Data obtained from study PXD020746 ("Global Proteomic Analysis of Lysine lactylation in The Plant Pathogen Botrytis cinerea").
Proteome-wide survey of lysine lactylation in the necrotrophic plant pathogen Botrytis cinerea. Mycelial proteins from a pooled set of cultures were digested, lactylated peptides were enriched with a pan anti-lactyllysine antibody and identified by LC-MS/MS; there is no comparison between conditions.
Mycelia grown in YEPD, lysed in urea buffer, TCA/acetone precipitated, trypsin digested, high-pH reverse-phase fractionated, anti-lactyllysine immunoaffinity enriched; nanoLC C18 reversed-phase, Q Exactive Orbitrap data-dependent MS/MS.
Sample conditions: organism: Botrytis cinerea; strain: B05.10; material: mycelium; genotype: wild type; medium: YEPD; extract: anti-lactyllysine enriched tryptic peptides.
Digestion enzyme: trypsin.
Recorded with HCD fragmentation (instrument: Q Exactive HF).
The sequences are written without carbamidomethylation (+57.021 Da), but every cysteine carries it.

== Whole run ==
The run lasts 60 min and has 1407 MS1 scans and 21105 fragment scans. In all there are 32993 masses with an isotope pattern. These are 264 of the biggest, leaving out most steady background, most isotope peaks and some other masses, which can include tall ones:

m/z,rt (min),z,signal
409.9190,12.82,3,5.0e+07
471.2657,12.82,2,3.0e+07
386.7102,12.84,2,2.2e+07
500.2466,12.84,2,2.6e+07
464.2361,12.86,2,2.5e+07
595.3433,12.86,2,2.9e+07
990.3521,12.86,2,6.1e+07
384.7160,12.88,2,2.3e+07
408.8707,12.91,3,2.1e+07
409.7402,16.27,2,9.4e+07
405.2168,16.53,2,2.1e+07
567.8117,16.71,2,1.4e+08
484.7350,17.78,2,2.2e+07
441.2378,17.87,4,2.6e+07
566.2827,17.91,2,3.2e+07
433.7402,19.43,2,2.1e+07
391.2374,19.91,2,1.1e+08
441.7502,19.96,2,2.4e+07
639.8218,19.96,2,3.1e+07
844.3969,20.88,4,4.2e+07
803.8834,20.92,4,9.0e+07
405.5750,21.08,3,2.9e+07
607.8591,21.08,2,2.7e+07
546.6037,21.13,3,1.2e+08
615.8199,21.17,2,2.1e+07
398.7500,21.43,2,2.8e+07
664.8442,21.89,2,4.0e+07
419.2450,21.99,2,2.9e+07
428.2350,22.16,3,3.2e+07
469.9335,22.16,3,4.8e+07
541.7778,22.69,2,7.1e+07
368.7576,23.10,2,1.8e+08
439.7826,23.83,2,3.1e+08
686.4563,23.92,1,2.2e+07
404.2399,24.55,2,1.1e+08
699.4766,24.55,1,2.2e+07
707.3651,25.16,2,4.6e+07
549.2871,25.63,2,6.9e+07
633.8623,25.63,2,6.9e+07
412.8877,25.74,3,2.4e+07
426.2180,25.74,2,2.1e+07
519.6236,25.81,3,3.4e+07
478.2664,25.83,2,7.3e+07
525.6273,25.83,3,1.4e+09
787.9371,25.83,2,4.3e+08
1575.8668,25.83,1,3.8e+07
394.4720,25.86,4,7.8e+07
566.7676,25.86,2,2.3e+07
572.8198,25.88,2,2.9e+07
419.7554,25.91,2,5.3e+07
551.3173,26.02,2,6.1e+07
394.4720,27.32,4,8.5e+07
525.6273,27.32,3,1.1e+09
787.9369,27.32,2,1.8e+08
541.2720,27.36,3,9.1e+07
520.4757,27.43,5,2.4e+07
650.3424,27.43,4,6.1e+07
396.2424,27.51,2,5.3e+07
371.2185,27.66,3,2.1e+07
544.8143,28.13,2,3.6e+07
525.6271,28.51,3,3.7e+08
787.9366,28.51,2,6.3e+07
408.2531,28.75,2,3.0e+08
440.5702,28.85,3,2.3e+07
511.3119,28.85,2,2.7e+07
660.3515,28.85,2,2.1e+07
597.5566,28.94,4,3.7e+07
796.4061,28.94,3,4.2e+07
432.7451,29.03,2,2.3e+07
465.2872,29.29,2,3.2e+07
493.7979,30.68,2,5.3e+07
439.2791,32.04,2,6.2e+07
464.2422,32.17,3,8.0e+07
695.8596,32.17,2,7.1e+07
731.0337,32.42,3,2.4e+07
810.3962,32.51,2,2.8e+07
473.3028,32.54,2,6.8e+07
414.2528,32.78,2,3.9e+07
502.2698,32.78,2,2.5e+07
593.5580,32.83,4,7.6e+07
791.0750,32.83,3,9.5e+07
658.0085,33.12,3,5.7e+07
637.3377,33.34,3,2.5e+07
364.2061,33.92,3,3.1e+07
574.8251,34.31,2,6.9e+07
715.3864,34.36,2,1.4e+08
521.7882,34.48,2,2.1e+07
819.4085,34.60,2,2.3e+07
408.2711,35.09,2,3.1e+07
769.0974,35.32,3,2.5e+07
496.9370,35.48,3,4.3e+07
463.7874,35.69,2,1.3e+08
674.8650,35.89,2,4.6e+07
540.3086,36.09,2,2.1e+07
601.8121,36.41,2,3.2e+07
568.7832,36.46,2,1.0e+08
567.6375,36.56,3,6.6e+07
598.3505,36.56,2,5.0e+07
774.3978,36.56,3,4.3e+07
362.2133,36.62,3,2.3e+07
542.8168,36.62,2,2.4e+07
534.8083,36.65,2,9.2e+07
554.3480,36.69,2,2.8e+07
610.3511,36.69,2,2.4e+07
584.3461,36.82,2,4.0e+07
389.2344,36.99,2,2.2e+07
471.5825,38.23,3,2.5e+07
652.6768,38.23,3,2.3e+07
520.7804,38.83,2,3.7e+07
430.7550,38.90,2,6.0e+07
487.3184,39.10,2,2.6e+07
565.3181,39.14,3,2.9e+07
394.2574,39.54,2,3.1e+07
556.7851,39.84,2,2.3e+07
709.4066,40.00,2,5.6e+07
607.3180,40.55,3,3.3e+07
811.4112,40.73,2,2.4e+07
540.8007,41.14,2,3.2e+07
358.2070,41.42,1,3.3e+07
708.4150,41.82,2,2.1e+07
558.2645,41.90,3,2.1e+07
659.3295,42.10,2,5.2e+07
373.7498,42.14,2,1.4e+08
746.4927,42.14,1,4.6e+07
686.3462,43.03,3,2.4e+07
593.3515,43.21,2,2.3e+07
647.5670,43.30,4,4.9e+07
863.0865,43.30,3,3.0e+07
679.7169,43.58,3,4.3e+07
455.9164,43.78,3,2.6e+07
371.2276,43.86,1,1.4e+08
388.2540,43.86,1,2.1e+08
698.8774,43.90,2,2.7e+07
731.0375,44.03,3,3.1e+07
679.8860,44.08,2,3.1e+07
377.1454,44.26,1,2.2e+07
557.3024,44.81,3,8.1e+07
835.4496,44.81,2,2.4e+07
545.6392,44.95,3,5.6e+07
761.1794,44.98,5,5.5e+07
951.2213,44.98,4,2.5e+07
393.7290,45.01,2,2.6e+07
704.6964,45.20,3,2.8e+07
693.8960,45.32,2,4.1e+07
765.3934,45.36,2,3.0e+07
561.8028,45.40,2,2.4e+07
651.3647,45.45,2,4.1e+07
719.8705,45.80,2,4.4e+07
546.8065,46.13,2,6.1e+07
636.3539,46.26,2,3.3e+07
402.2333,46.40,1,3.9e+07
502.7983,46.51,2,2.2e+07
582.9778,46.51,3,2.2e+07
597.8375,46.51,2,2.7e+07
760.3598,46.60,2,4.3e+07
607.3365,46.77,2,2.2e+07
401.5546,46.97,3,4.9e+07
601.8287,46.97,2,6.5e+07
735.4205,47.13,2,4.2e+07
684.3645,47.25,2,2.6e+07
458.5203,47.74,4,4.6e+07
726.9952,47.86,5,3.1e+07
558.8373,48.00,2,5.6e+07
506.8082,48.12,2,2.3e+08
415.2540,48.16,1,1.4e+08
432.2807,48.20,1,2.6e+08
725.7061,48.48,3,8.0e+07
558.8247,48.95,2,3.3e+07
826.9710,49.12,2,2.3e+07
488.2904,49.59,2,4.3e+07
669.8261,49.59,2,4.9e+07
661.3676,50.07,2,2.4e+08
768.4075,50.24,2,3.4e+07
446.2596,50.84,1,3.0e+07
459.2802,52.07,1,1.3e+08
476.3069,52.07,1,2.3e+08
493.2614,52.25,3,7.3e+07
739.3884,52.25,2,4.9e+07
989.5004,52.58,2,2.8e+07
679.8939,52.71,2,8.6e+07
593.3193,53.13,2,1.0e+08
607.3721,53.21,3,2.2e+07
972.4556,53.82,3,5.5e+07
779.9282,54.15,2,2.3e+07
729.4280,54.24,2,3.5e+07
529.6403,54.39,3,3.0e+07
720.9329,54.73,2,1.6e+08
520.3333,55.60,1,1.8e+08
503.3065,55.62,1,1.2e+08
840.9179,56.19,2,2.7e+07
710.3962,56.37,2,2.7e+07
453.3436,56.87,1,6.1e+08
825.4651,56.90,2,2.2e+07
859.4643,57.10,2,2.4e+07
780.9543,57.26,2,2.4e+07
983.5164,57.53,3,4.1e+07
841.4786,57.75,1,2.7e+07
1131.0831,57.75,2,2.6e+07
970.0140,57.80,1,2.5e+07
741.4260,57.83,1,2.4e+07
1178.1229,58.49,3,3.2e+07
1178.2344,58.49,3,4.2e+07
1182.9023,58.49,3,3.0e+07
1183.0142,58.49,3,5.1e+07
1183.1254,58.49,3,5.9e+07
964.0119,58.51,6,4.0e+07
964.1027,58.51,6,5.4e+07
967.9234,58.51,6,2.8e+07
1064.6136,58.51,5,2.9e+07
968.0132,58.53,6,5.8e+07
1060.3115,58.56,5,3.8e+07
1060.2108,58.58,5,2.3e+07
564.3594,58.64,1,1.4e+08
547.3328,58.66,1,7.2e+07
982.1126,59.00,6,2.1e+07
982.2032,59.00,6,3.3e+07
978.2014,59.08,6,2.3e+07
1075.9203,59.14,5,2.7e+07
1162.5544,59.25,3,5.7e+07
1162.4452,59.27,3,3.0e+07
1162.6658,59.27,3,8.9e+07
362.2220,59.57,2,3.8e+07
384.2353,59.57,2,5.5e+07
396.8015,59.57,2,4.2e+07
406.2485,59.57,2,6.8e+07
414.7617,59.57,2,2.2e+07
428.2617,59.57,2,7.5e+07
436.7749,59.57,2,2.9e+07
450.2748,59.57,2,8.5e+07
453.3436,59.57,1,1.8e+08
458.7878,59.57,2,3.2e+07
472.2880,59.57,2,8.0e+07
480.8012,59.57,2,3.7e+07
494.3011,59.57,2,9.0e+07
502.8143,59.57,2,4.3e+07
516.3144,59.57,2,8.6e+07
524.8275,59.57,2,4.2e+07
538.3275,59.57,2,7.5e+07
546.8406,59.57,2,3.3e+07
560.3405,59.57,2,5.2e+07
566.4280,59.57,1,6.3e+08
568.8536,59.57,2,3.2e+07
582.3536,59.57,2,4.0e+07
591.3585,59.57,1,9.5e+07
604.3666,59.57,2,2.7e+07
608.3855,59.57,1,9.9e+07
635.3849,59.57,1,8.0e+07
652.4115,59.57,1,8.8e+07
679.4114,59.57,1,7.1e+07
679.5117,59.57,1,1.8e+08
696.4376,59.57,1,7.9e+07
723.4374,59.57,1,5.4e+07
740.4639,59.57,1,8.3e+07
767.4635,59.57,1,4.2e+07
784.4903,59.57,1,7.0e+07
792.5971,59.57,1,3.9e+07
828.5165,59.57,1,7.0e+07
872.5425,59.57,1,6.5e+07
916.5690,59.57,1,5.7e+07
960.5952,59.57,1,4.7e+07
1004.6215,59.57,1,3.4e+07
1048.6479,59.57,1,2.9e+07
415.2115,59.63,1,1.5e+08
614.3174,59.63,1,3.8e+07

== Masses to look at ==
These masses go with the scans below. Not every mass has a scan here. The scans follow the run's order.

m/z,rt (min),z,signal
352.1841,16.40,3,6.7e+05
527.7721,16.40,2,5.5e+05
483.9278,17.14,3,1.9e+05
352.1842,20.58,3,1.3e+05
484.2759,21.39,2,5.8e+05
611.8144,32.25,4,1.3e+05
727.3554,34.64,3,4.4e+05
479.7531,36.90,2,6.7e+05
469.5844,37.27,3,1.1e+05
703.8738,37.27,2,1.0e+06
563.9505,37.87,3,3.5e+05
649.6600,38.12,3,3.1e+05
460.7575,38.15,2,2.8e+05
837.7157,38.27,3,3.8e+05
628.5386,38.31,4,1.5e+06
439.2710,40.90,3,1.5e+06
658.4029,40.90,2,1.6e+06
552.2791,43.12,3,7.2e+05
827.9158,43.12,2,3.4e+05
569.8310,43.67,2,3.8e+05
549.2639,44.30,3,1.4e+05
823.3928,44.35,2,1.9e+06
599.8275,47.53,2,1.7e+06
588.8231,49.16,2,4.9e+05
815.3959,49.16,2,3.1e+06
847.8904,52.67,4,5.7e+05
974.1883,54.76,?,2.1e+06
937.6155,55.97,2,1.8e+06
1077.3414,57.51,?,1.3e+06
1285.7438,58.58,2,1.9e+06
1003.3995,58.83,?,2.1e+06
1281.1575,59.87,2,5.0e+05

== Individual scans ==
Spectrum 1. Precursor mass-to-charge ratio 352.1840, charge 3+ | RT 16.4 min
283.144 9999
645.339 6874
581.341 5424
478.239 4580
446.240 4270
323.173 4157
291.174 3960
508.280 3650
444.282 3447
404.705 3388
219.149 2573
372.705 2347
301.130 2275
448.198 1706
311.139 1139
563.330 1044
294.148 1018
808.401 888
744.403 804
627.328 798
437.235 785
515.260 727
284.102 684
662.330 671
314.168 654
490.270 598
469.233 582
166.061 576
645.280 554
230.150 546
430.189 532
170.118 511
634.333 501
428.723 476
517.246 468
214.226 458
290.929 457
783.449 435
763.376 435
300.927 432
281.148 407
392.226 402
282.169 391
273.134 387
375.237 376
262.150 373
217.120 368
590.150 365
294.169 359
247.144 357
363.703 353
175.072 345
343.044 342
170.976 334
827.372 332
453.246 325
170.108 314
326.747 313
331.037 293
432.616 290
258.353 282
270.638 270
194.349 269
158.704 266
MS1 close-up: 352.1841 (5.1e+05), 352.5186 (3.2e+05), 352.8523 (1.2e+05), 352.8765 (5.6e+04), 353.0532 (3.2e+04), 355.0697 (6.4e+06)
Peak identities: 219.149 is a2; 230.150 is y2-CH4SO; 247.144 is b2; 291.174 is y4-CH4SO++; 294.148 is y2; 323.173 is y4++; 372.705 is y5-CH4SO++; 404.705 is y5++; 444.282 is y3-CH4SO; 446.240 is y6-CH4SO++; 448.198 is int(FYH); 478.239 is y6++; 490.270 is y3-H2O; 508.280 is y3; 515.260 is int(YHK(hib)); 581.341 is y4-CH4SO; 627.328 is y4-H2O; 645.339 is y4; 662.330 is int(FYHK(hib)); 744.403 is y5-CH4SO; 808.401 is y5
Top candidate: VFYHK(hib)M(ox)K (good) or VFYHKM(ox)K(hib) (speculative)
The site of the modification is ambiguous.

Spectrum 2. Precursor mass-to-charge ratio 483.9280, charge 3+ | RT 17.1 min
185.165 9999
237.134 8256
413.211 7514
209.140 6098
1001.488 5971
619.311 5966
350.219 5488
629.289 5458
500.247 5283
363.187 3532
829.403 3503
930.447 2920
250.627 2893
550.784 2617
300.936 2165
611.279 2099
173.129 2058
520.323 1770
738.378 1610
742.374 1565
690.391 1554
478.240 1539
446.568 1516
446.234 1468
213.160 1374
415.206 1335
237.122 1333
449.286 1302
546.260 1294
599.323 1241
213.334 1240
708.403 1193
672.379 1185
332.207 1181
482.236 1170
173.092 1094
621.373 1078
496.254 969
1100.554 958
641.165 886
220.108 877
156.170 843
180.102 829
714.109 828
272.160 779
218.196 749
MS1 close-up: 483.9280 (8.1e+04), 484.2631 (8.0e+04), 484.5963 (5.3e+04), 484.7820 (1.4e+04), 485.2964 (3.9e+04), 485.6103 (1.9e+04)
Peak identities: 173.092 is y3-H2O++; 185.165 is a2; 209.140 is int(VH-CO); 213.160 is b2; 237.134 is int(VH); 250.627 is y4++; 272.160 is int(VAT); 332.207 is b3-H2O; 350.219 is b3; 363.187 is y3; 413.211 is y11+++; 415.206 is y7++; 446.234 is y12+++; 446.568 is y12+++ iso1; 449.286 is b4; 482.236 is y4-H2O; 500.247 is y4; 520.323 is b5; 550.784 is y10++; 611.279 is y5-H2O; 619.311 is y11++; 621.373 is b6; 629.289 is y5; 690.391 is b7-H2O; 708.403 is b7; 742.374 is y6; 829.403 is y7; 930.447 is y8; 1001.488 is y9; 1100.554 is y10
Top candidate: LVHVATSLEHSEK (firm)

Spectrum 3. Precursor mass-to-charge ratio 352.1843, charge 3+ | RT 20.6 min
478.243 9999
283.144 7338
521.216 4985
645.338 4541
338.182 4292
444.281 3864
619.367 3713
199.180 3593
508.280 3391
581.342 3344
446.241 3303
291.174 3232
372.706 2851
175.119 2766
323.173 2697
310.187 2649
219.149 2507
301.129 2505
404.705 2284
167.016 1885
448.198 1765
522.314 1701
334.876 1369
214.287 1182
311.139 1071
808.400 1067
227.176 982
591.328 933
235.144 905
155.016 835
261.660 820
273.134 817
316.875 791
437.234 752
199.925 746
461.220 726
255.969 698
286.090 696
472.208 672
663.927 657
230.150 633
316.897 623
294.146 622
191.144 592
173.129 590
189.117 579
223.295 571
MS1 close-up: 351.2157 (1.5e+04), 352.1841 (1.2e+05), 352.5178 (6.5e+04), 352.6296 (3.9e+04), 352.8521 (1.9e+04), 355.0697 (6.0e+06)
Same precursor as scan 1, but 4 min later. The peaks in common include that scan's y2, y3, y4, y4++, y5, y5++ and y6++.
Peak identities: 219.149 is a2; 230.150 is y2-CH4SO; 291.174 is y4-CH4SO++; 294.146 is y2; 323.173 is y4++; 372.706 is y5-CH4SO++; 404.705 is y5++; 444.281 is y3-CH4SO; 446.241 is y6-CH4SO++; 448.198 is int(FYH); 478.243 is y6++; 508.280 is y3; 581.342 is y4-CH4SO; 645.338 is y4; 808.400 is y5
Top candidate: VFYHK(hib)M(ox)K (fair) or VFYHKM(ox)K(hib) (speculative)
The site of the modification is ambiguous.

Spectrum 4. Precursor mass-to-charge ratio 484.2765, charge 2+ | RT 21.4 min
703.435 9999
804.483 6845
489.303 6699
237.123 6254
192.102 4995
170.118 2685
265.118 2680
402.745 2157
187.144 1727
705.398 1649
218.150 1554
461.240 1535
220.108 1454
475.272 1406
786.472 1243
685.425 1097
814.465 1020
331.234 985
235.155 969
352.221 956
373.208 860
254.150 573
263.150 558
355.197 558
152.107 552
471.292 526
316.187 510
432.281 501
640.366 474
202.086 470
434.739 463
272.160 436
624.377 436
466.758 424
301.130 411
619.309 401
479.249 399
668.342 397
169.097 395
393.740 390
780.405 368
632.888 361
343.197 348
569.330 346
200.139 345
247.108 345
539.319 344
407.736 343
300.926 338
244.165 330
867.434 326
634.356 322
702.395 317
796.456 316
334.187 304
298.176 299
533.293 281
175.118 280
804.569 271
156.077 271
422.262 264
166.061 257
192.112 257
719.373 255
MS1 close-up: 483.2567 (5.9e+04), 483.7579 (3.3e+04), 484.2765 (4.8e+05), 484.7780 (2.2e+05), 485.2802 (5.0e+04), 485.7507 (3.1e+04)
Peak identities: 200.139 is y2-H2O; 218.150 is y2; 237.123 is a2; 244.165 is int(K(hib)G-CO); 247.108 is b2-H2O; 265.118 is b2; 272.160 is int(K(hib)G); 298.176 is int(TK(hib)-H2O); 316.187 is int(TK(hib)); 331.234 is y3; 343.197 is int(GTLA); 352.221 is y6++; 355.197 is int(TK(hib)G-H2O); 373.208 is int(TK(hib)G); 393.740 is y7-H2O++; 402.745 is y7++; 432.281 is y4; 461.240 is b3-H2O; 471.292 is y5-H2O; 475.272 is precursor-H2O++; 479.249 is b3; 489.303 is y5; 619.309 is b5-H2O; 685.425 is y6-H2O; 703.435 is y6; 786.472 is y7-H2O; 804.483 is y7
Top candidate: YTK(hib)GTLAK (good)

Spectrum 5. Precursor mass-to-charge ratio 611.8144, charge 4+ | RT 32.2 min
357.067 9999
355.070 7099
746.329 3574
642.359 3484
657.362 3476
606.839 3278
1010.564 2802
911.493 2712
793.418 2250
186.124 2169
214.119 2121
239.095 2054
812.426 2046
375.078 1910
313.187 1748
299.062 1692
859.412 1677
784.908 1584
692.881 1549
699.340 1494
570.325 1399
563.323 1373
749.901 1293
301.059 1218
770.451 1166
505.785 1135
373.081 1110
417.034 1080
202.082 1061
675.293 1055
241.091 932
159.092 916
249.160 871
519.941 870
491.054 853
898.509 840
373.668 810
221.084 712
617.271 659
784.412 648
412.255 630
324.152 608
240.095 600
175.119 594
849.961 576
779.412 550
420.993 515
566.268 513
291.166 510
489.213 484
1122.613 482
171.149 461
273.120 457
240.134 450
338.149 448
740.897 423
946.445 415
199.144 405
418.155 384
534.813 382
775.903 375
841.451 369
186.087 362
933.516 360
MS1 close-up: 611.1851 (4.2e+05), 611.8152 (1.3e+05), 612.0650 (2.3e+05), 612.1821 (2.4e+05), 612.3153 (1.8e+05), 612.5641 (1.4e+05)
Peak identities: 159.092 is Imm-W; 175.119 is y1; 202.082 is int(SGG); 240.134 is b2-H2O; 273.120 is int(SNA); 338.149 is b5++; 373.668 is b6++; 418.155 is int(ACW); 489.213 is b4; 534.813 is y9++; 563.323 is y10++; 566.268 is b10++; 606.839 is y11++; 642.359 is y5; 657.362 is y12++; 675.293 is b5; 692.881 is y13++; 740.897 is y14-H2O++; 746.329 is b6; 749.901 is y14++; 770.451 is y6; 784.412 is y15-H2O++; 784.908 is y15-NH3++; 793.418 is y15++; 841.451 is y16-NH3++; 849.961 is y16++; 859.412 is b7; 898.509 is y7; 946.445 is b8
Top candidate: KEACWAISNATSGGLQKPEQIR (firm)

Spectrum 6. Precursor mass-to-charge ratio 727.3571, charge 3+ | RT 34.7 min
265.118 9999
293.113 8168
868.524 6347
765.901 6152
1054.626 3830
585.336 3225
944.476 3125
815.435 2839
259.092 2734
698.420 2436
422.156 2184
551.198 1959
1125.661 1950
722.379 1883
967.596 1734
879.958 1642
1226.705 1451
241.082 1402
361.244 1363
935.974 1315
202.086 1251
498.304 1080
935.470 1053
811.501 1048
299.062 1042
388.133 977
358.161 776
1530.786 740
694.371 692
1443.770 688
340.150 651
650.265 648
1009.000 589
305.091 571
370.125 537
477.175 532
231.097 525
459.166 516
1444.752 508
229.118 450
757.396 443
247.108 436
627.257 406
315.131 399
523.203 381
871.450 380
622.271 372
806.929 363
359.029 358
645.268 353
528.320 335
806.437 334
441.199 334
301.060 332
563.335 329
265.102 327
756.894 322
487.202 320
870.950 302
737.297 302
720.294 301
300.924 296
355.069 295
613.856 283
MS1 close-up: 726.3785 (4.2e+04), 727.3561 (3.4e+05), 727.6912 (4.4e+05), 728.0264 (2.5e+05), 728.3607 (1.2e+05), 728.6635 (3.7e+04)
Peak identities: 229.118 is int(EV); 231.097 is int(EE-CO); 241.082 is int(EE-H2O); 259.092 is int(EE); 265.118 is a2; 293.113 is b2; 305.091 is int(SGC); 340.150 is int(EEV-H2O); 358.161 is int(EEV); 361.244 is y2; 370.125 is int(EEE-H2O); 388.133 is int(EEE); 422.156 is b3; 487.202 is int(EEEV); 498.304 is y3; 523.203 is a4; 551.198 is b4; 563.335 is y10++; 585.336 is y4; 613.856 is y11++; 622.271 is a5; 650.265 is b5; 698.420 is y5; 722.379 is y13++; 737.297 is b6; 756.894 is y14-H2O++; 757.396 is y14-H2O++ iso1; 765.901 is y14++; 806.437 is y15-H2O++; 806.929 is y15-NH3++; 811.501 is y6; 815.435 is y15++; 868.524 is y7; 870.950 is y16-H2O++; 871.450 is y16-NH3++; 879.958 is y16++; 935.470 is y17-H2O++; 935.974 is y17-H2O++ iso1; 944.476 is y17++; 967.596 is y8; 1009.000 is y18++; 1054.626 is y9; 1125.661 is y10; 1226.705 is y11; 1443.770 is y13; 1530.786 is y14
Top candidate: YEEEVSGCTASVGIISHK(hib)K (good)

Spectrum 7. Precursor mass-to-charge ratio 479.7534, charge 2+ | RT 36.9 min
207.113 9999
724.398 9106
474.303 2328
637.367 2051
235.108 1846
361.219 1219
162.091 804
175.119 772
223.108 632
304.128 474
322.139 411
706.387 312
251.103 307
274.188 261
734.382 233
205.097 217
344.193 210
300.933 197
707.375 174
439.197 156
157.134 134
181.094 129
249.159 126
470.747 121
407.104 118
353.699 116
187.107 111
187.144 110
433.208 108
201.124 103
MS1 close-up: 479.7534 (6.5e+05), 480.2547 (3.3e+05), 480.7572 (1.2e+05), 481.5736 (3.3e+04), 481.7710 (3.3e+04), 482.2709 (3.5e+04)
Peak identities: 175.119 is y1; 187.107 is int(SV); 201.124 is int(LS); 207.113 is a2; 223.108 is int(SY-CO); 235.108 is b2; 251.103 is int(SY); 274.188 is y2; 304.128 is b3-H2O; 322.139 is b3; 344.193 is y3-NH3; 353.699 is y6-H2O++; 361.219 is y3; 470.747 is precursor-H2O++; 474.303 is y4; 637.367 is y5; 706.387 is y6-H2O; 707.375 is y6-NH3; 724.398 is y6
Top candidate: SFSYLSVR (firm)

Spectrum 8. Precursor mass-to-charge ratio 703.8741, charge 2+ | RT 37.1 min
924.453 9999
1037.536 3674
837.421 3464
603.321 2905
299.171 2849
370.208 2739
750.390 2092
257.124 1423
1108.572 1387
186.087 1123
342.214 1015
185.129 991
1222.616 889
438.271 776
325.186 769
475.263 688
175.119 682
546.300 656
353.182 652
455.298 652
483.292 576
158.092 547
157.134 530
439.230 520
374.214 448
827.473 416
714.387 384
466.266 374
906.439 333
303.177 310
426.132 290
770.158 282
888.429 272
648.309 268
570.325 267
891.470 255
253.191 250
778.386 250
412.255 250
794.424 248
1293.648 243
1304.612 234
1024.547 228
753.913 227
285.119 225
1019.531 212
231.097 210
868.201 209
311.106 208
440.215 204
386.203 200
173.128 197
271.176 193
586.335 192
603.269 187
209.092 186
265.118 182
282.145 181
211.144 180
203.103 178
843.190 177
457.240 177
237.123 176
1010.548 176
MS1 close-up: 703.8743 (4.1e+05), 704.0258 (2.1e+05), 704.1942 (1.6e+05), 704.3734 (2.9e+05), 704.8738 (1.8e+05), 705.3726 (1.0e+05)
Peak identities: 157.134 is a2; 158.092 is y1-NH3; 175.119 is y1; 185.129 is b2; 186.087 is int(AN); 257.124 is int(ANA); 271.176 is a3; 282.145 is b3-NH3; 299.171 is b3; 303.177 is y2; 342.214 is a4; 353.182 is b4-NH3; 370.208 is b4; 374.214 is y3; 386.203 is int(NALS); 455.298 is a5; 466.266 is b5-NH3; 475.263 is y4; 483.292 is b5; 546.300 is y5; 570.325 is b6; 603.321 is y6; 750.390 is y7; 837.421 is y8; 906.439 is y9-H2O; 924.453 is y9; 1019.531 is y10-H2O; 1037.536 is y10; 1108.572 is y11; 1222.616 is y12; 1293.648 is y13
Top candidate: IANALSSFGATAQR (firm)

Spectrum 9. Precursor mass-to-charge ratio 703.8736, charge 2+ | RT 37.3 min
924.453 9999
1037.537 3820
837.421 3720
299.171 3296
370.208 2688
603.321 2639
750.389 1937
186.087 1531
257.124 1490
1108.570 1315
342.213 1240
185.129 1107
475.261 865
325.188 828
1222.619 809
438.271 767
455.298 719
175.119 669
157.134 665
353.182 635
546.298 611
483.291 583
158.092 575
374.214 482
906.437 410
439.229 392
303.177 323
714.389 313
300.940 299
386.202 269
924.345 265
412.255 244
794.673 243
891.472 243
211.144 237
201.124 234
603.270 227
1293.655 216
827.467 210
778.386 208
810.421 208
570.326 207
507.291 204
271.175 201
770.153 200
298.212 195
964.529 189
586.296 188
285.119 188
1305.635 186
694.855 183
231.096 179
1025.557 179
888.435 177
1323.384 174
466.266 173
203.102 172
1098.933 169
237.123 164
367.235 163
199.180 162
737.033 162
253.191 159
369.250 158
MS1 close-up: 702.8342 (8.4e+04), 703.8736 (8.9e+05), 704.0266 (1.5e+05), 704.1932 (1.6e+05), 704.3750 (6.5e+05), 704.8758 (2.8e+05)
Same precursor as scan 8 and at about the same time. The peaks in common include scan 8's y6, y7, y8, y9, y10, y11, y12 and y13.
Peak identities: 157.134 is a2; 158.092 is y1-NH3; 175.119 is y1; 185.129 is b2; 186.087 is int(AN); 201.124 is int(LS); 257.124 is int(ANA); 271.175 is a3; 299.171 is b3; 303.177 is y2; 342.213 is a4; 353.182 is b4-NH3; 370.208 is b4; 374.214 is y3; 386.202 is int(NALS); 455.298 is a5; 466.266 is b5-NH3; 475.261 is y4; 483.291 is b5; 546.298 is y5; 570.326 is b6; 586.296 is y6-NH3; 603.321 is y6; 750.389 is y7; 837.421 is y8; 906.437 is y9-H2O; 924.453 is y9; 1037.537 is y10; 1108.570 is y11; 1222.619 is y12; 1293.655 is y13
Top candidate: IANALSSFGATAQR (firm)

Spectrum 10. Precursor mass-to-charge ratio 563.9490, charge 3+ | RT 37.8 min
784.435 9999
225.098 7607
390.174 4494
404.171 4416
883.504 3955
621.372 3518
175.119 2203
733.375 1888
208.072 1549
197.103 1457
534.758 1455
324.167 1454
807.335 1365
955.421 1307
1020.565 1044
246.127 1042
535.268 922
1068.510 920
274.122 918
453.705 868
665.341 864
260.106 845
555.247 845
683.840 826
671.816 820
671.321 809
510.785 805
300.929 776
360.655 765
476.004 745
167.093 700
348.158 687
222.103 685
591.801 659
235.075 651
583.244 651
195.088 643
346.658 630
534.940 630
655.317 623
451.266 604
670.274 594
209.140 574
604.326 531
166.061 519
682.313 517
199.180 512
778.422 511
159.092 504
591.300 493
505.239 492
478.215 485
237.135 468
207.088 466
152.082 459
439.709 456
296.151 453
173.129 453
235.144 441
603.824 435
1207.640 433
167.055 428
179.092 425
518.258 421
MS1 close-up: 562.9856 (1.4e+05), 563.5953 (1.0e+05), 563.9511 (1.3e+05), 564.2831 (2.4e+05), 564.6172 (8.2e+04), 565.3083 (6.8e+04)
Peak identities: 159.092 is Imm-W; 175.119 is y1; 197.103 is a2; 207.088 is b2-H2O; 209.140 is int(HV-CO); 225.098 is b2; 237.135 is int(HV); 260.106 is int(VC); 324.167 is b3; 404.171 is b6++; 451.266 is y3; 453.705 is b7++; 510.785 is y8++; 534.940 is y12+++; 583.244 is int(HVCW); 603.824 is y9++; 604.326 is y9++ iso1; 621.372 is y5; 670.274 is b5; 683.840 is y10++; 733.375 is y11++; 784.435 is y6; 807.335 is b6; 883.504 is y7; 1020.565 is y8
Top candidate: SHVCWHVYGLLYR (firm)

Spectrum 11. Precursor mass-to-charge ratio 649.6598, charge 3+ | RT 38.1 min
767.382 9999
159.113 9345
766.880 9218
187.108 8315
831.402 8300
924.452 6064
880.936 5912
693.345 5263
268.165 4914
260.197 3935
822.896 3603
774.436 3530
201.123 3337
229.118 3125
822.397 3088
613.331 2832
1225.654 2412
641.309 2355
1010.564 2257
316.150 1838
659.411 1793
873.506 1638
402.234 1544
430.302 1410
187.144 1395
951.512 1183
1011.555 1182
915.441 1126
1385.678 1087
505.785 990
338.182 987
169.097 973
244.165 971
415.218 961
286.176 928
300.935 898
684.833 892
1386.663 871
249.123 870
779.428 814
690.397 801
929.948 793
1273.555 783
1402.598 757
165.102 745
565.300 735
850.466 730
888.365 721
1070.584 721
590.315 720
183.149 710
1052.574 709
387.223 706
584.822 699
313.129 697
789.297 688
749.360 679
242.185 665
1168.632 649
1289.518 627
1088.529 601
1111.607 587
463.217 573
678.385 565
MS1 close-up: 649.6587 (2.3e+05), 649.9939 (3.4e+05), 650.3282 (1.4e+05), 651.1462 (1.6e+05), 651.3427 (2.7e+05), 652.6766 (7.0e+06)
Peak identities: 159.113 is a2; 169.097 is b2-H2O; 187.108 is b2; 187.144 is y3++; 201.123 is int(VE-CO); 229.118 is int(VE); 242.185 is y2-H2O; 260.197 is y2; 268.165 is b3-H2O; 286.176 is b3; 316.150 is int(SVE); 338.182 is int(THV); 387.223 is a4; 415.218 is b4; 430.302 is y4; 463.217 is int(SVEF); 505.785 is y9++; 584.822 is y11++; 613.331 is y12++; 659.411 is y6; 684.833 is y13-NH3++; 693.345 is y13++; 766.880 is y14++; 767.382 is y14++ iso1; 774.436 is y7; 822.397 is y15-H2O++; 822.896 is y15-NH3++; 831.402 is y15++; 873.506 is y8; 880.936 is y16++; 915.441 is y17-H2O++; 924.452 is y17++; 1010.564 is y9; 1111.607 is y10; 1168.632 is y11; 1225.654 is y12; 1385.678 is y13
Top candidate: VSVEFCGGTHVDQTGIIK (firm)

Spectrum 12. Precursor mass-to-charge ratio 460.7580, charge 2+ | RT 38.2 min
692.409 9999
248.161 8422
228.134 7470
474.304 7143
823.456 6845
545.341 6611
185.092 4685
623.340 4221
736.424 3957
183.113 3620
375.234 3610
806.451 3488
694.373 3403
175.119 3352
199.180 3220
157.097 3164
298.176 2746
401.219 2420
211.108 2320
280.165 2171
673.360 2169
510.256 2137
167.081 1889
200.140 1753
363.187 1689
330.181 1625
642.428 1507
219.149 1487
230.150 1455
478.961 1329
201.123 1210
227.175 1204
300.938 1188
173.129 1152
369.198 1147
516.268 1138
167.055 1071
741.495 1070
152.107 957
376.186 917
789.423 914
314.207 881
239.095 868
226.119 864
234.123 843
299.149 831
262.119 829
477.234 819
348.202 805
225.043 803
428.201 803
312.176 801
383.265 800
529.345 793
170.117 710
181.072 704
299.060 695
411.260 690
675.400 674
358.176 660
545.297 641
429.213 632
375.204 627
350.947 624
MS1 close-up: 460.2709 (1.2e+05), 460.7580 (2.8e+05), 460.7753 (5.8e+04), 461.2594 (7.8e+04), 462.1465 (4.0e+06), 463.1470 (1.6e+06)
Peak identities: 157.097 is a2; 167.081 is b2-H2O; 185.092 is b2; 230.150 is y2-H2O; 248.161 is y2; 280.165 is b3-H2O; 298.176 is b3; 312.176 is y5++; 314.207 is int(SIL); 363.187 is y3; 376.186 is int(LFD); 383.265 is a4; 411.260 is b4; 477.234 is int(LFDT); 510.256 is y4; 623.340 is y5; 673.360 is b6; 736.424 is y6; 823.456 is y7
Top candidate: PSILFDTK (good)

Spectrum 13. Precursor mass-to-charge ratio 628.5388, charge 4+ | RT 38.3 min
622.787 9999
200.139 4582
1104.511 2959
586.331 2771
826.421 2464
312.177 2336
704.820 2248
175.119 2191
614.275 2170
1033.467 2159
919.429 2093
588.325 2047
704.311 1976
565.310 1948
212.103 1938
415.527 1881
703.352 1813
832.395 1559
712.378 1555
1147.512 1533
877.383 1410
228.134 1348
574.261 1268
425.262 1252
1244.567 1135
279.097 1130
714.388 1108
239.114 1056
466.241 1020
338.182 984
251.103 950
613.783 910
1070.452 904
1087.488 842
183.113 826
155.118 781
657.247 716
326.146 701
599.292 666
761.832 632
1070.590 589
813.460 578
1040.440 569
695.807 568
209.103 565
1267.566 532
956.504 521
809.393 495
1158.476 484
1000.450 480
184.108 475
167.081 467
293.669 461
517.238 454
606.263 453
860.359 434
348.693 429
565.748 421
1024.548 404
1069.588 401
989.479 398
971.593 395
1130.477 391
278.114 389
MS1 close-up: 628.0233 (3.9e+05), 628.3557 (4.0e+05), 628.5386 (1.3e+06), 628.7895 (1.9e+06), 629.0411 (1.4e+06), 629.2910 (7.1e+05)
Peak identities: 175.119 is y1; 184.108 is int(PN-CO); 200.139 is a2; 212.103 is int(PN); 228.134 is b2; 239.114 is int(TH); 251.103 is int(YD-CO); 278.114 is int(NY); 279.097 is int(YD); 312.177 is y2; 326.146 is int(PNN); 338.182 is int(THV); 415.527 is y10+++; 425.262 is y3; 466.241 is b4; 517.238 is y8++; 565.310 is b5; 565.748 is y9-NH3++; 574.261 is y9++; 588.325 is y4; 613.783 is y10-H2O++; 614.275 is y10-NH3++; 622.787 is y10++; 657.247 is int(PNNSED); 695.807 is y11-NH3++; 703.352 is y5; 704.311 is y11++; 712.378 is b6; 761.832 is y12++; 809.393 is b7-NH3; 826.421 is b7; 832.395 is y6; 919.429 is y7; 989.479 is b8; 1033.467 is y8; 1087.488 is b9-NH3; 1104.511 is b9; 1130.477 is y9-NH3; 1147.512 is y9; 1244.567 is y10; 1267.566 is b10
Top candidate: NITHVFNYDYPNNSEDYIHR (firm)

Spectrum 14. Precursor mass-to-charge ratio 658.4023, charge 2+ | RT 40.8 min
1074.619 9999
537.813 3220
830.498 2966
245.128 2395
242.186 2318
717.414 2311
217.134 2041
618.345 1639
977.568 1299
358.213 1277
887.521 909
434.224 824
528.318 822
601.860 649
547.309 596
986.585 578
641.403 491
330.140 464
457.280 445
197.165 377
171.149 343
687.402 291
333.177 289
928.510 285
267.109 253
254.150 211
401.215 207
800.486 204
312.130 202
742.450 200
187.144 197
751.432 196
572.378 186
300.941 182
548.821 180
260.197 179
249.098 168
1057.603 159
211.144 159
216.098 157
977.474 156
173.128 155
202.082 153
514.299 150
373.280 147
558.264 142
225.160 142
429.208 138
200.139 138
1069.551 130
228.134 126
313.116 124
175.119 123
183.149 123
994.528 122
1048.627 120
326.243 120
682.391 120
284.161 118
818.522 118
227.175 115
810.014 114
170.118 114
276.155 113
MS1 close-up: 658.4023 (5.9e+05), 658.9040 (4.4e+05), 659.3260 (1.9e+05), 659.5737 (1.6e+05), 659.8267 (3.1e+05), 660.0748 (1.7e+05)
Peak identities: 217.134 is int(PF-CO); 225.160 is b2-NH3; 242.186 is b2; 245.128 is int(PF); 276.155 is y2; 333.177 is y3; 358.213 is int(PFI); 434.224 is y4; 457.280 is int(PFIV); 528.318 is int(PFIVA); 537.813 is y10++; 547.309 is y5; 601.860 is y11++; 618.345 is y6; 641.403 is int(PFIVAI); 717.414 is y7; 830.498 is y8; 977.568 is y9; 1074.619 is y10
Top candidate: LKPFIVAITGEK (firm)

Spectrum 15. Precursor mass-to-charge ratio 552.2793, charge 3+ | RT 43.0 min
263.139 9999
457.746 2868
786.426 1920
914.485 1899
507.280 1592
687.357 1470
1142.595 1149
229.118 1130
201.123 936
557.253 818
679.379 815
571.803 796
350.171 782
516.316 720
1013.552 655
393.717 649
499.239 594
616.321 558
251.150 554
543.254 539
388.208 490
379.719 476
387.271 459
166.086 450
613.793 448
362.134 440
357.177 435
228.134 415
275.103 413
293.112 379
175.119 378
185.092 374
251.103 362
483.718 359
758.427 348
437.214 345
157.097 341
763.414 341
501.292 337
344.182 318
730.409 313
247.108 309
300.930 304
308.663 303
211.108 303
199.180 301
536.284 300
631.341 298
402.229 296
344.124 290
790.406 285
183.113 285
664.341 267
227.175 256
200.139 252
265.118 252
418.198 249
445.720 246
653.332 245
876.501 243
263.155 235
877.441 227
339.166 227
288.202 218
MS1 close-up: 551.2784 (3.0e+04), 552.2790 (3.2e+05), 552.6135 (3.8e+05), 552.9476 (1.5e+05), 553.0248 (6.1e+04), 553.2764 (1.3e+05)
Peak identities: 157.097 is int(SP-CO); 166.086 is y1; 185.092 is int(SP); 200.139 is int(VQ-CO); 201.123 is int(ID-CO); 228.134 is int(VQ); 229.118 is int(ID); 251.103 is int(YS); 251.150 is b2; 263.139 is y2; 265.118 is int(EY-CO); 275.103 is int(EY-H2O); 293.112 is int(EY); 308.663 is b5++; 339.166 is int(QVE-H2O); 344.182 is b6++; 350.171 is y3; 357.177 is int(QVE); 388.208 is b3; 393.717 is b7++; 437.214 is int(HIDA); 457.746 is b8++; 501.292 is b4; 507.280 is b9++; 571.803 is b10++; 616.321 is b5; 653.332 is b11++; 687.357 is b6; 758.427 is a7; 786.426 is b7; 914.485 is b8; 1013.552 is b9; 1142.595 is b10
Top candidate: IHHIDAVQVEYSPF (firm)

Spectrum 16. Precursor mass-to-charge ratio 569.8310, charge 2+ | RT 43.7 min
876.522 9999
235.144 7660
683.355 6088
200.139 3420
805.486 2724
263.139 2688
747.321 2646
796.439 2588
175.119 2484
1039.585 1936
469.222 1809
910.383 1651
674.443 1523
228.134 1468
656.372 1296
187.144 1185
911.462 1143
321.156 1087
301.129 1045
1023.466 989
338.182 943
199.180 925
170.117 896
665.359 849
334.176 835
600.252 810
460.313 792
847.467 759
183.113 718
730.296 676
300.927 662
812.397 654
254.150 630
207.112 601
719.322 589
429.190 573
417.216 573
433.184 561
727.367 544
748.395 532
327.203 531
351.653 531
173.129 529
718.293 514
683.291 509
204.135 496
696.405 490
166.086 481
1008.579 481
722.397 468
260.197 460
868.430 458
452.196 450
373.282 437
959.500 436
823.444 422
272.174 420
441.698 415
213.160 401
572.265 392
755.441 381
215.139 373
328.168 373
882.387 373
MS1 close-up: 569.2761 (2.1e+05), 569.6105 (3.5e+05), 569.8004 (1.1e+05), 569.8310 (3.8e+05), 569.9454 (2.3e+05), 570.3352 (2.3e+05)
Peak identities: 235.144 is a2; 260.197 is y2; 263.139 is b2; 334.176 is b3; 373.282 is y3; 417.216 is int(AMK(hib)); 460.313 is y4; 674.443 is y5; 805.486 is y6; 876.522 is y7; 1039.585 is y8
Top candidate: VYAMK(hib)SLIK (good)

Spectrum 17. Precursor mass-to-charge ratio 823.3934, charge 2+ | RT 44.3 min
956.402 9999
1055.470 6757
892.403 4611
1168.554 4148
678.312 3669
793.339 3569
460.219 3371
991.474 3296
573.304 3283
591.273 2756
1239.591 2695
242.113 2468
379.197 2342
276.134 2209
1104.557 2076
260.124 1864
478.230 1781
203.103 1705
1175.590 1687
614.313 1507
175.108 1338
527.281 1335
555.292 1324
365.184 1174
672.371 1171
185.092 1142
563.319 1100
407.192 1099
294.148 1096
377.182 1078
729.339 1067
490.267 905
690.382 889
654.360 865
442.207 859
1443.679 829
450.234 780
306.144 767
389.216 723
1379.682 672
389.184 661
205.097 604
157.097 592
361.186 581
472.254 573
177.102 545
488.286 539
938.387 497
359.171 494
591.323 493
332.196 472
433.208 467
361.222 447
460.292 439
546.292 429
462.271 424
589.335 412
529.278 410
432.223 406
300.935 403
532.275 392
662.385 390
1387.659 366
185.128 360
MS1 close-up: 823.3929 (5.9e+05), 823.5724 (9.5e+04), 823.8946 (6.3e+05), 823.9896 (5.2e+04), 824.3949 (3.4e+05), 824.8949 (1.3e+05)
Peak identities: 175.108 is a2; 177.102 is int(GF-CO); 185.092 is b2-H2O; 185.128 is int(AL); 203.103 is b2; 205.097 is int(GF); 242.113 is b3-H2O; 260.124 is b3; 276.134 is int(GFA); 294.148 is y2; 306.144 is int(TGF); 332.196 is int(FAL); 365.184 is y3; 377.182 is int(TGFA); 379.197 is a4; 389.184 is b4-H2O; 389.216 is int(GFAL); 407.192 is b4; 450.234 is a5; 460.219 is b5-H2O; 478.230 is b5; 527.281 is y5-CH4SO; 573.304 is b6-H2O; 614.313 is y6-CH4SO; 662.385 is a7; 672.371 is b7-H2O; 678.312 is y6; 690.382 is b7; 729.339 is y7-CH4SO; 793.339 is y7; 892.403 is y8-CH4SO; 938.387 is y8-H2O; 956.402 is y8; 991.474 is y9-CH4SO; 1055.470 is y9; 1104.557 is y10-CH4SO; 1168.554 is y10; 1175.590 is y11-CH4SO; 1239.591 is y11; 1379.682 is y13-CH4SO; 1443.679 is y13
Top candidate: TTGFALVYDSPEAM(ox)K (firm)

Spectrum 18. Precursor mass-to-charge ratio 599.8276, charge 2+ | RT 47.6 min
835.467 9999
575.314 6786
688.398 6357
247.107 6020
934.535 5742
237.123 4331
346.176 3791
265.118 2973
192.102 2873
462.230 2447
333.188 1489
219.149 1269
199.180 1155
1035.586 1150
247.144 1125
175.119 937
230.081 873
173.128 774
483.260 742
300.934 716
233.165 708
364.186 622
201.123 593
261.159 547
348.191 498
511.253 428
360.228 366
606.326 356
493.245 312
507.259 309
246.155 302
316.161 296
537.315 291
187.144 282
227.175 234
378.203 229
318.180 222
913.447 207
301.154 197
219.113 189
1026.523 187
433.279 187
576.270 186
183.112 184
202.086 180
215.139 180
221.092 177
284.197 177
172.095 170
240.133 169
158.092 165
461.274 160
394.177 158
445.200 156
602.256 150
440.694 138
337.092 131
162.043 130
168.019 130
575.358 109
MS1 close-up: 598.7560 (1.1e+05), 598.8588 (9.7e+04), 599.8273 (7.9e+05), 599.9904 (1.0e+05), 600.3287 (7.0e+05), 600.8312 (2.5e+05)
Peak identities: 158.092 is y1-NH3; 173.128 is int(TV-CO); 175.119 is y1; 183.112 is int(TV-H2O); 199.180 is int(II-CO); 201.123 is int(TV); 219.149 is int(VF-CO); 227.175 is int(II); 233.165 is int(FI-CO); 237.123 is a2; 246.155 is y2; 247.107 is b2-H2O; 247.144 is int(VF); 261.159 is int(FI); 265.118 is b2; 316.161 is y3-NH3; 333.188 is y3; 346.176 is b3-H2O; 348.191 is int(TVF); 360.228 is int(VFI); 364.186 is b3; 445.200 is y4-NH3; 461.274 is int(TVFI); 462.230 is y4; 483.260 is a4; 493.245 is b4-H2O; 511.253 is b4; 575.314 is y5; 606.326 is b5-H2O; 688.398 is y6; 835.467 is y7; 934.535 is y8; 1035.586 is y9
Top candidate: YTVFIIESAR (firm)

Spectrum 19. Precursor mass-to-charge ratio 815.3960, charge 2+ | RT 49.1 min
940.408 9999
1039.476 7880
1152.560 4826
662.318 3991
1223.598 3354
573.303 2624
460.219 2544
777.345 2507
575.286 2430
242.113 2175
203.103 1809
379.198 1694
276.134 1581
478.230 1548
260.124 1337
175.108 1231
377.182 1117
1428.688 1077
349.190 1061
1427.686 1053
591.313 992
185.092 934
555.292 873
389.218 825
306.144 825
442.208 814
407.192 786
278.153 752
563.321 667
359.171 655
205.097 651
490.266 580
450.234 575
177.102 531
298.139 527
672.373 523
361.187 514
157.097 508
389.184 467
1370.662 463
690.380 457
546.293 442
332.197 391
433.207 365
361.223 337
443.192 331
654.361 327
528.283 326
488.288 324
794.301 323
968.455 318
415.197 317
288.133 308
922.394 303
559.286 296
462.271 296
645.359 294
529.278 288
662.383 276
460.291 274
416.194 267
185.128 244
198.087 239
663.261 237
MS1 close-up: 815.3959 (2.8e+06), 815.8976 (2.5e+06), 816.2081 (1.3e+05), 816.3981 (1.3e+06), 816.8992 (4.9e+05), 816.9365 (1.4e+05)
Relative to scan 17, the neutral mass is about 15.99 Da lighter. Recurring here: scan 17's b2, b3, b4, b5 and b7. Moved by the same mass: scan 17's y2 to 278.153, y3 to 349.190, y6 to 662.318, y7 to 777.345, y8 to 940.408.
Peak identities: 175.108 is a2; 177.102 is int(GF-CO); 185.092 is b2-H2O; 185.128 is int(AL); 203.103 is b2; 205.097 is int(GF); 242.113 is b3-H2O; 260.124 is b3; 276.134 is int(GFA); 278.153 is y2; 288.133 is int(TGF-H2O); 298.139 is int(PEA); 306.144 is int(TGF); 332.197 is int(FAL); 349.190 is y3; 377.182 is int(TGFA); 379.198 is a4; 389.184 is b4-H2O; 389.218 is int(GFAL); 407.192 is b4; 450.234 is a5; 460.219 is b5-H2O; 478.230 is b5; 563.321 is a6; 573.303 is b6-H2O; 575.286 is y5; 591.313 is b6; 662.318 is y6; 662.383 is a7; 672.373 is b7-H2O; 690.380 is b7; 777.345 is y7; 922.394 is y8-H2O; 940.408 is y8; 1039.476 is y9; 1152.560 is b11; 1223.598 is y11; 1370.662 is y12; 1427.686 is y13; 1428.688 is y13 iso1
Top candidate: TTGFALVYDSPEAMK (firm)

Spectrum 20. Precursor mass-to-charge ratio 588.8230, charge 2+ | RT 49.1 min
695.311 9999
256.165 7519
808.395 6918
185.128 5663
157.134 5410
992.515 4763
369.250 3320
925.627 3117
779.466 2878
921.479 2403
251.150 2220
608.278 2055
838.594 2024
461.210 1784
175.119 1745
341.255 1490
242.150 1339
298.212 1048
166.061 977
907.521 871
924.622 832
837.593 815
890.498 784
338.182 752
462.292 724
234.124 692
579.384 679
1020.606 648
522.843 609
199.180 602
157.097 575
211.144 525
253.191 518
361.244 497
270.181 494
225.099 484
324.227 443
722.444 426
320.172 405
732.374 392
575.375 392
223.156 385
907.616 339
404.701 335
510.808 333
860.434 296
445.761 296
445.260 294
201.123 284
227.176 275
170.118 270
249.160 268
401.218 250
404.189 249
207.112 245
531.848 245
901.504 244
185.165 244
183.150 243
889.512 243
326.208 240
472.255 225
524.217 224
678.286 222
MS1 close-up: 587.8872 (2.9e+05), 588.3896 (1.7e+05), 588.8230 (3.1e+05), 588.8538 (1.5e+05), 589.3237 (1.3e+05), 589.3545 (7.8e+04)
Peak identities: 157.134 is a2; 175.119 is y1; 185.128 is b2; 199.180 is int(LI-CO); 201.123 is int(IS); 227.176 is int(LI); 256.165 is b3; 298.212 is int(IAL); 341.255 is a4; 369.250 is b4; 404.189 is y3; 404.701 is y7++; 461.210 is y4; 608.278 is y5; 678.286 is y6-NH3; 695.311 is y6; 808.395 is y7; 921.479 is y8; 992.515 is y9
Top candidate: AIALISFGNDR (firm)

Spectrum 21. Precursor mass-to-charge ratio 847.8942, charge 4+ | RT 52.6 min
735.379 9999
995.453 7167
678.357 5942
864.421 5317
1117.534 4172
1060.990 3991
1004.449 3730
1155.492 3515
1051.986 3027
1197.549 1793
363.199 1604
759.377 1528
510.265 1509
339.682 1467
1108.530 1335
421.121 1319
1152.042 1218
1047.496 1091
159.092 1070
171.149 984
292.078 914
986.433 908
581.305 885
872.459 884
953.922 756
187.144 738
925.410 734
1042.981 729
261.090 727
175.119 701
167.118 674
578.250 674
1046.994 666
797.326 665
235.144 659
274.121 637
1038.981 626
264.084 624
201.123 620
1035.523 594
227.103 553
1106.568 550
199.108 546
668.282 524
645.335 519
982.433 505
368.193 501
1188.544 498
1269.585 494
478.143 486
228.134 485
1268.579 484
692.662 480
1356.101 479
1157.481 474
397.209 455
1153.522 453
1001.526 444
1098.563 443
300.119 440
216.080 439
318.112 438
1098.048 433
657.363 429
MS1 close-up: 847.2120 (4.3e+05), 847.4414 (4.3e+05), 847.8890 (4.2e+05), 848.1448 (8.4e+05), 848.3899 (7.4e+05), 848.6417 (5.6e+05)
Peak identities: 175.119 is y1; 261.090 is int(ME); 264.084 is int(CM-CO); 274.121 is int(IC); 292.078 is int(CM); 318.112 is int(MEG); 339.682 is y6++; 363.199 is y3; 368.193 is y7++; 421.121 is int(CME); 478.143 is int(CMEG); 510.265 is y4; 578.250 is y10++; 581.305 is y5; 668.282 is b6; 678.357 is y6; 735.379 is y7; 797.326 is b7; 864.421 is y8; 925.410 is b16++; 953.922 is b17++; 995.453 is y9; 1004.449 is b18++; 1051.986 is b19-H2O++; 1060.990 is b19++; 1108.530 is b20-H2O++; 1117.534 is b20++; 1155.492 is y10; 1188.544 is b21-H2O++; 1197.549 is b21++; 1268.579 is y11; 1269.585 is y11 iso1; 1356.101 is b24++
Top candidate: ECGHALEGEGIVMHDK(hib)GTIICMEGPAFSTR (fair)

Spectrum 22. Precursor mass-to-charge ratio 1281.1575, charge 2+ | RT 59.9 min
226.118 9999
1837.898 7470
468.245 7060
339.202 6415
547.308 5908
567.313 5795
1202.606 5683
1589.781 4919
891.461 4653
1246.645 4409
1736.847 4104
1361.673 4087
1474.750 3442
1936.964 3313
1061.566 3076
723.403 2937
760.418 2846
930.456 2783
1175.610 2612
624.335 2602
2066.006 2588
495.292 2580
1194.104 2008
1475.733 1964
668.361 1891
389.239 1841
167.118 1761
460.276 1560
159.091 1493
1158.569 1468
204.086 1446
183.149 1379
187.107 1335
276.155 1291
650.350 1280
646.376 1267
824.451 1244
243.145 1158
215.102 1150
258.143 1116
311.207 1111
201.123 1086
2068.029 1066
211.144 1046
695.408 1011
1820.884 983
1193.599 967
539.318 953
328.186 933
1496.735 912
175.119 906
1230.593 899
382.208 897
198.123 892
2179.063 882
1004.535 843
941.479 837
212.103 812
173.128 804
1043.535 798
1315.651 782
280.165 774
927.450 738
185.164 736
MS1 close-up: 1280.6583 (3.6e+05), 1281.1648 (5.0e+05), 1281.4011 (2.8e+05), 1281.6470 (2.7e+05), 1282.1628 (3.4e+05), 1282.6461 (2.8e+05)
Peak identities: 173.128 is int(VT-CO); 187.107 is int(VS); 198.123 is int(PQ-CO); 201.123 is int(VT); 226.118 is int(PQ); 258.143 is y2-H2O; 276.155 is y2; 339.202 is int(PQI); 382.208 is b4; 389.239 is y3; 460.276 is y4; 468.245 is int(PQIE); 495.292 is b5; 547.308 is y5; 567.313 is int(PQIEV); 624.335 is b6; 646.376 is y6; 668.361 is int(PQIEVT); 695.408 is a7; 723.403 is b7; 760.418 is y7; 824.451 is b8; 891.461 is y8; 1004.535 is y9; 1061.566 is y10; 1175.610 is y11; 1193.599 is y22-H2O++; 1194.104 is y22-H2O++ iso1; 1202.606 is y22++; 1246.645 is y12; 1361.673 is y13; 1474.750 is y14; 1589.781 is y15; 1736.847 is y16; 1820.884 is y17-NH3; 1837.898 is y17; 1936.964 is y18; 2066.006 is y19
Top candidate: GVPQIEVTFDLDANGIMNVSALEK as its M+1 isotope (firm)

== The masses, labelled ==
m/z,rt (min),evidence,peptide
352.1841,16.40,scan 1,VFYHK(hib)M(ox)K (site uncertain)
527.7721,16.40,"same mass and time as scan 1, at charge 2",VFYHK(hib)M(ox)K (site uncertain)
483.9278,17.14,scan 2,LVHVATSLEHSEK
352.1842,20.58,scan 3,VFYHK(hib)M(ox)K (site uncertain)
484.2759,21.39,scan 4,YTK(hib)GTLAK
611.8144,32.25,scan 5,KEACWAISNATSGGLQKPEQIR
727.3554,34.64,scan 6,YEEEVSGCTASVGIISHK(hib)K
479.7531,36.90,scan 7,SFSYLSVR
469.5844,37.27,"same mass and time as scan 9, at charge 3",IANALSSFGATAQR
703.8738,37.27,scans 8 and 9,IANALSSFGATAQR
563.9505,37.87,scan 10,SHVCWHVYGLLYR
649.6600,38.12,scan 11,VSVEFCGGTHVDQTGIIK
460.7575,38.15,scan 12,PSILFDTK
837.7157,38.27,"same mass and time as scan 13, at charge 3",NITHVFNYDYPNNSEDYIHR
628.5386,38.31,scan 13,NITHVFNYDYPNNSEDYIHR
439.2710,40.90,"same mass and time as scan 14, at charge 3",LKPFIVAITGEK
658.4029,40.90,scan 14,LKPFIVAITGEK
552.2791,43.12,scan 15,IHHIDAVQVEYSPF
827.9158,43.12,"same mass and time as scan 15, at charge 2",IHHIDAVQVEYSPF
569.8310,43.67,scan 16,VYAMK(hib)SLIK
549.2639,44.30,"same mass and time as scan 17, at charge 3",TTGFALVYDSPEAM(ox)K
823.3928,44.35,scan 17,TTGFALVYDSPEAM(ox)K
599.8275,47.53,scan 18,YTVFIIESAR
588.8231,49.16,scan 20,AIALISFGNDR
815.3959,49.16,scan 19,TTGFALVYDSPEAMK
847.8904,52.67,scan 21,ECGHALEGEGIVMHDK(hib)GTIICMEGPAFSTR (uncertain)
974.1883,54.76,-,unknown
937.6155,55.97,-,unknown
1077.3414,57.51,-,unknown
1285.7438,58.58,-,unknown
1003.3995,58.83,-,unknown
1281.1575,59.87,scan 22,GVPQIEVTFDLDANGIMNVSALEK as its M+1 isotope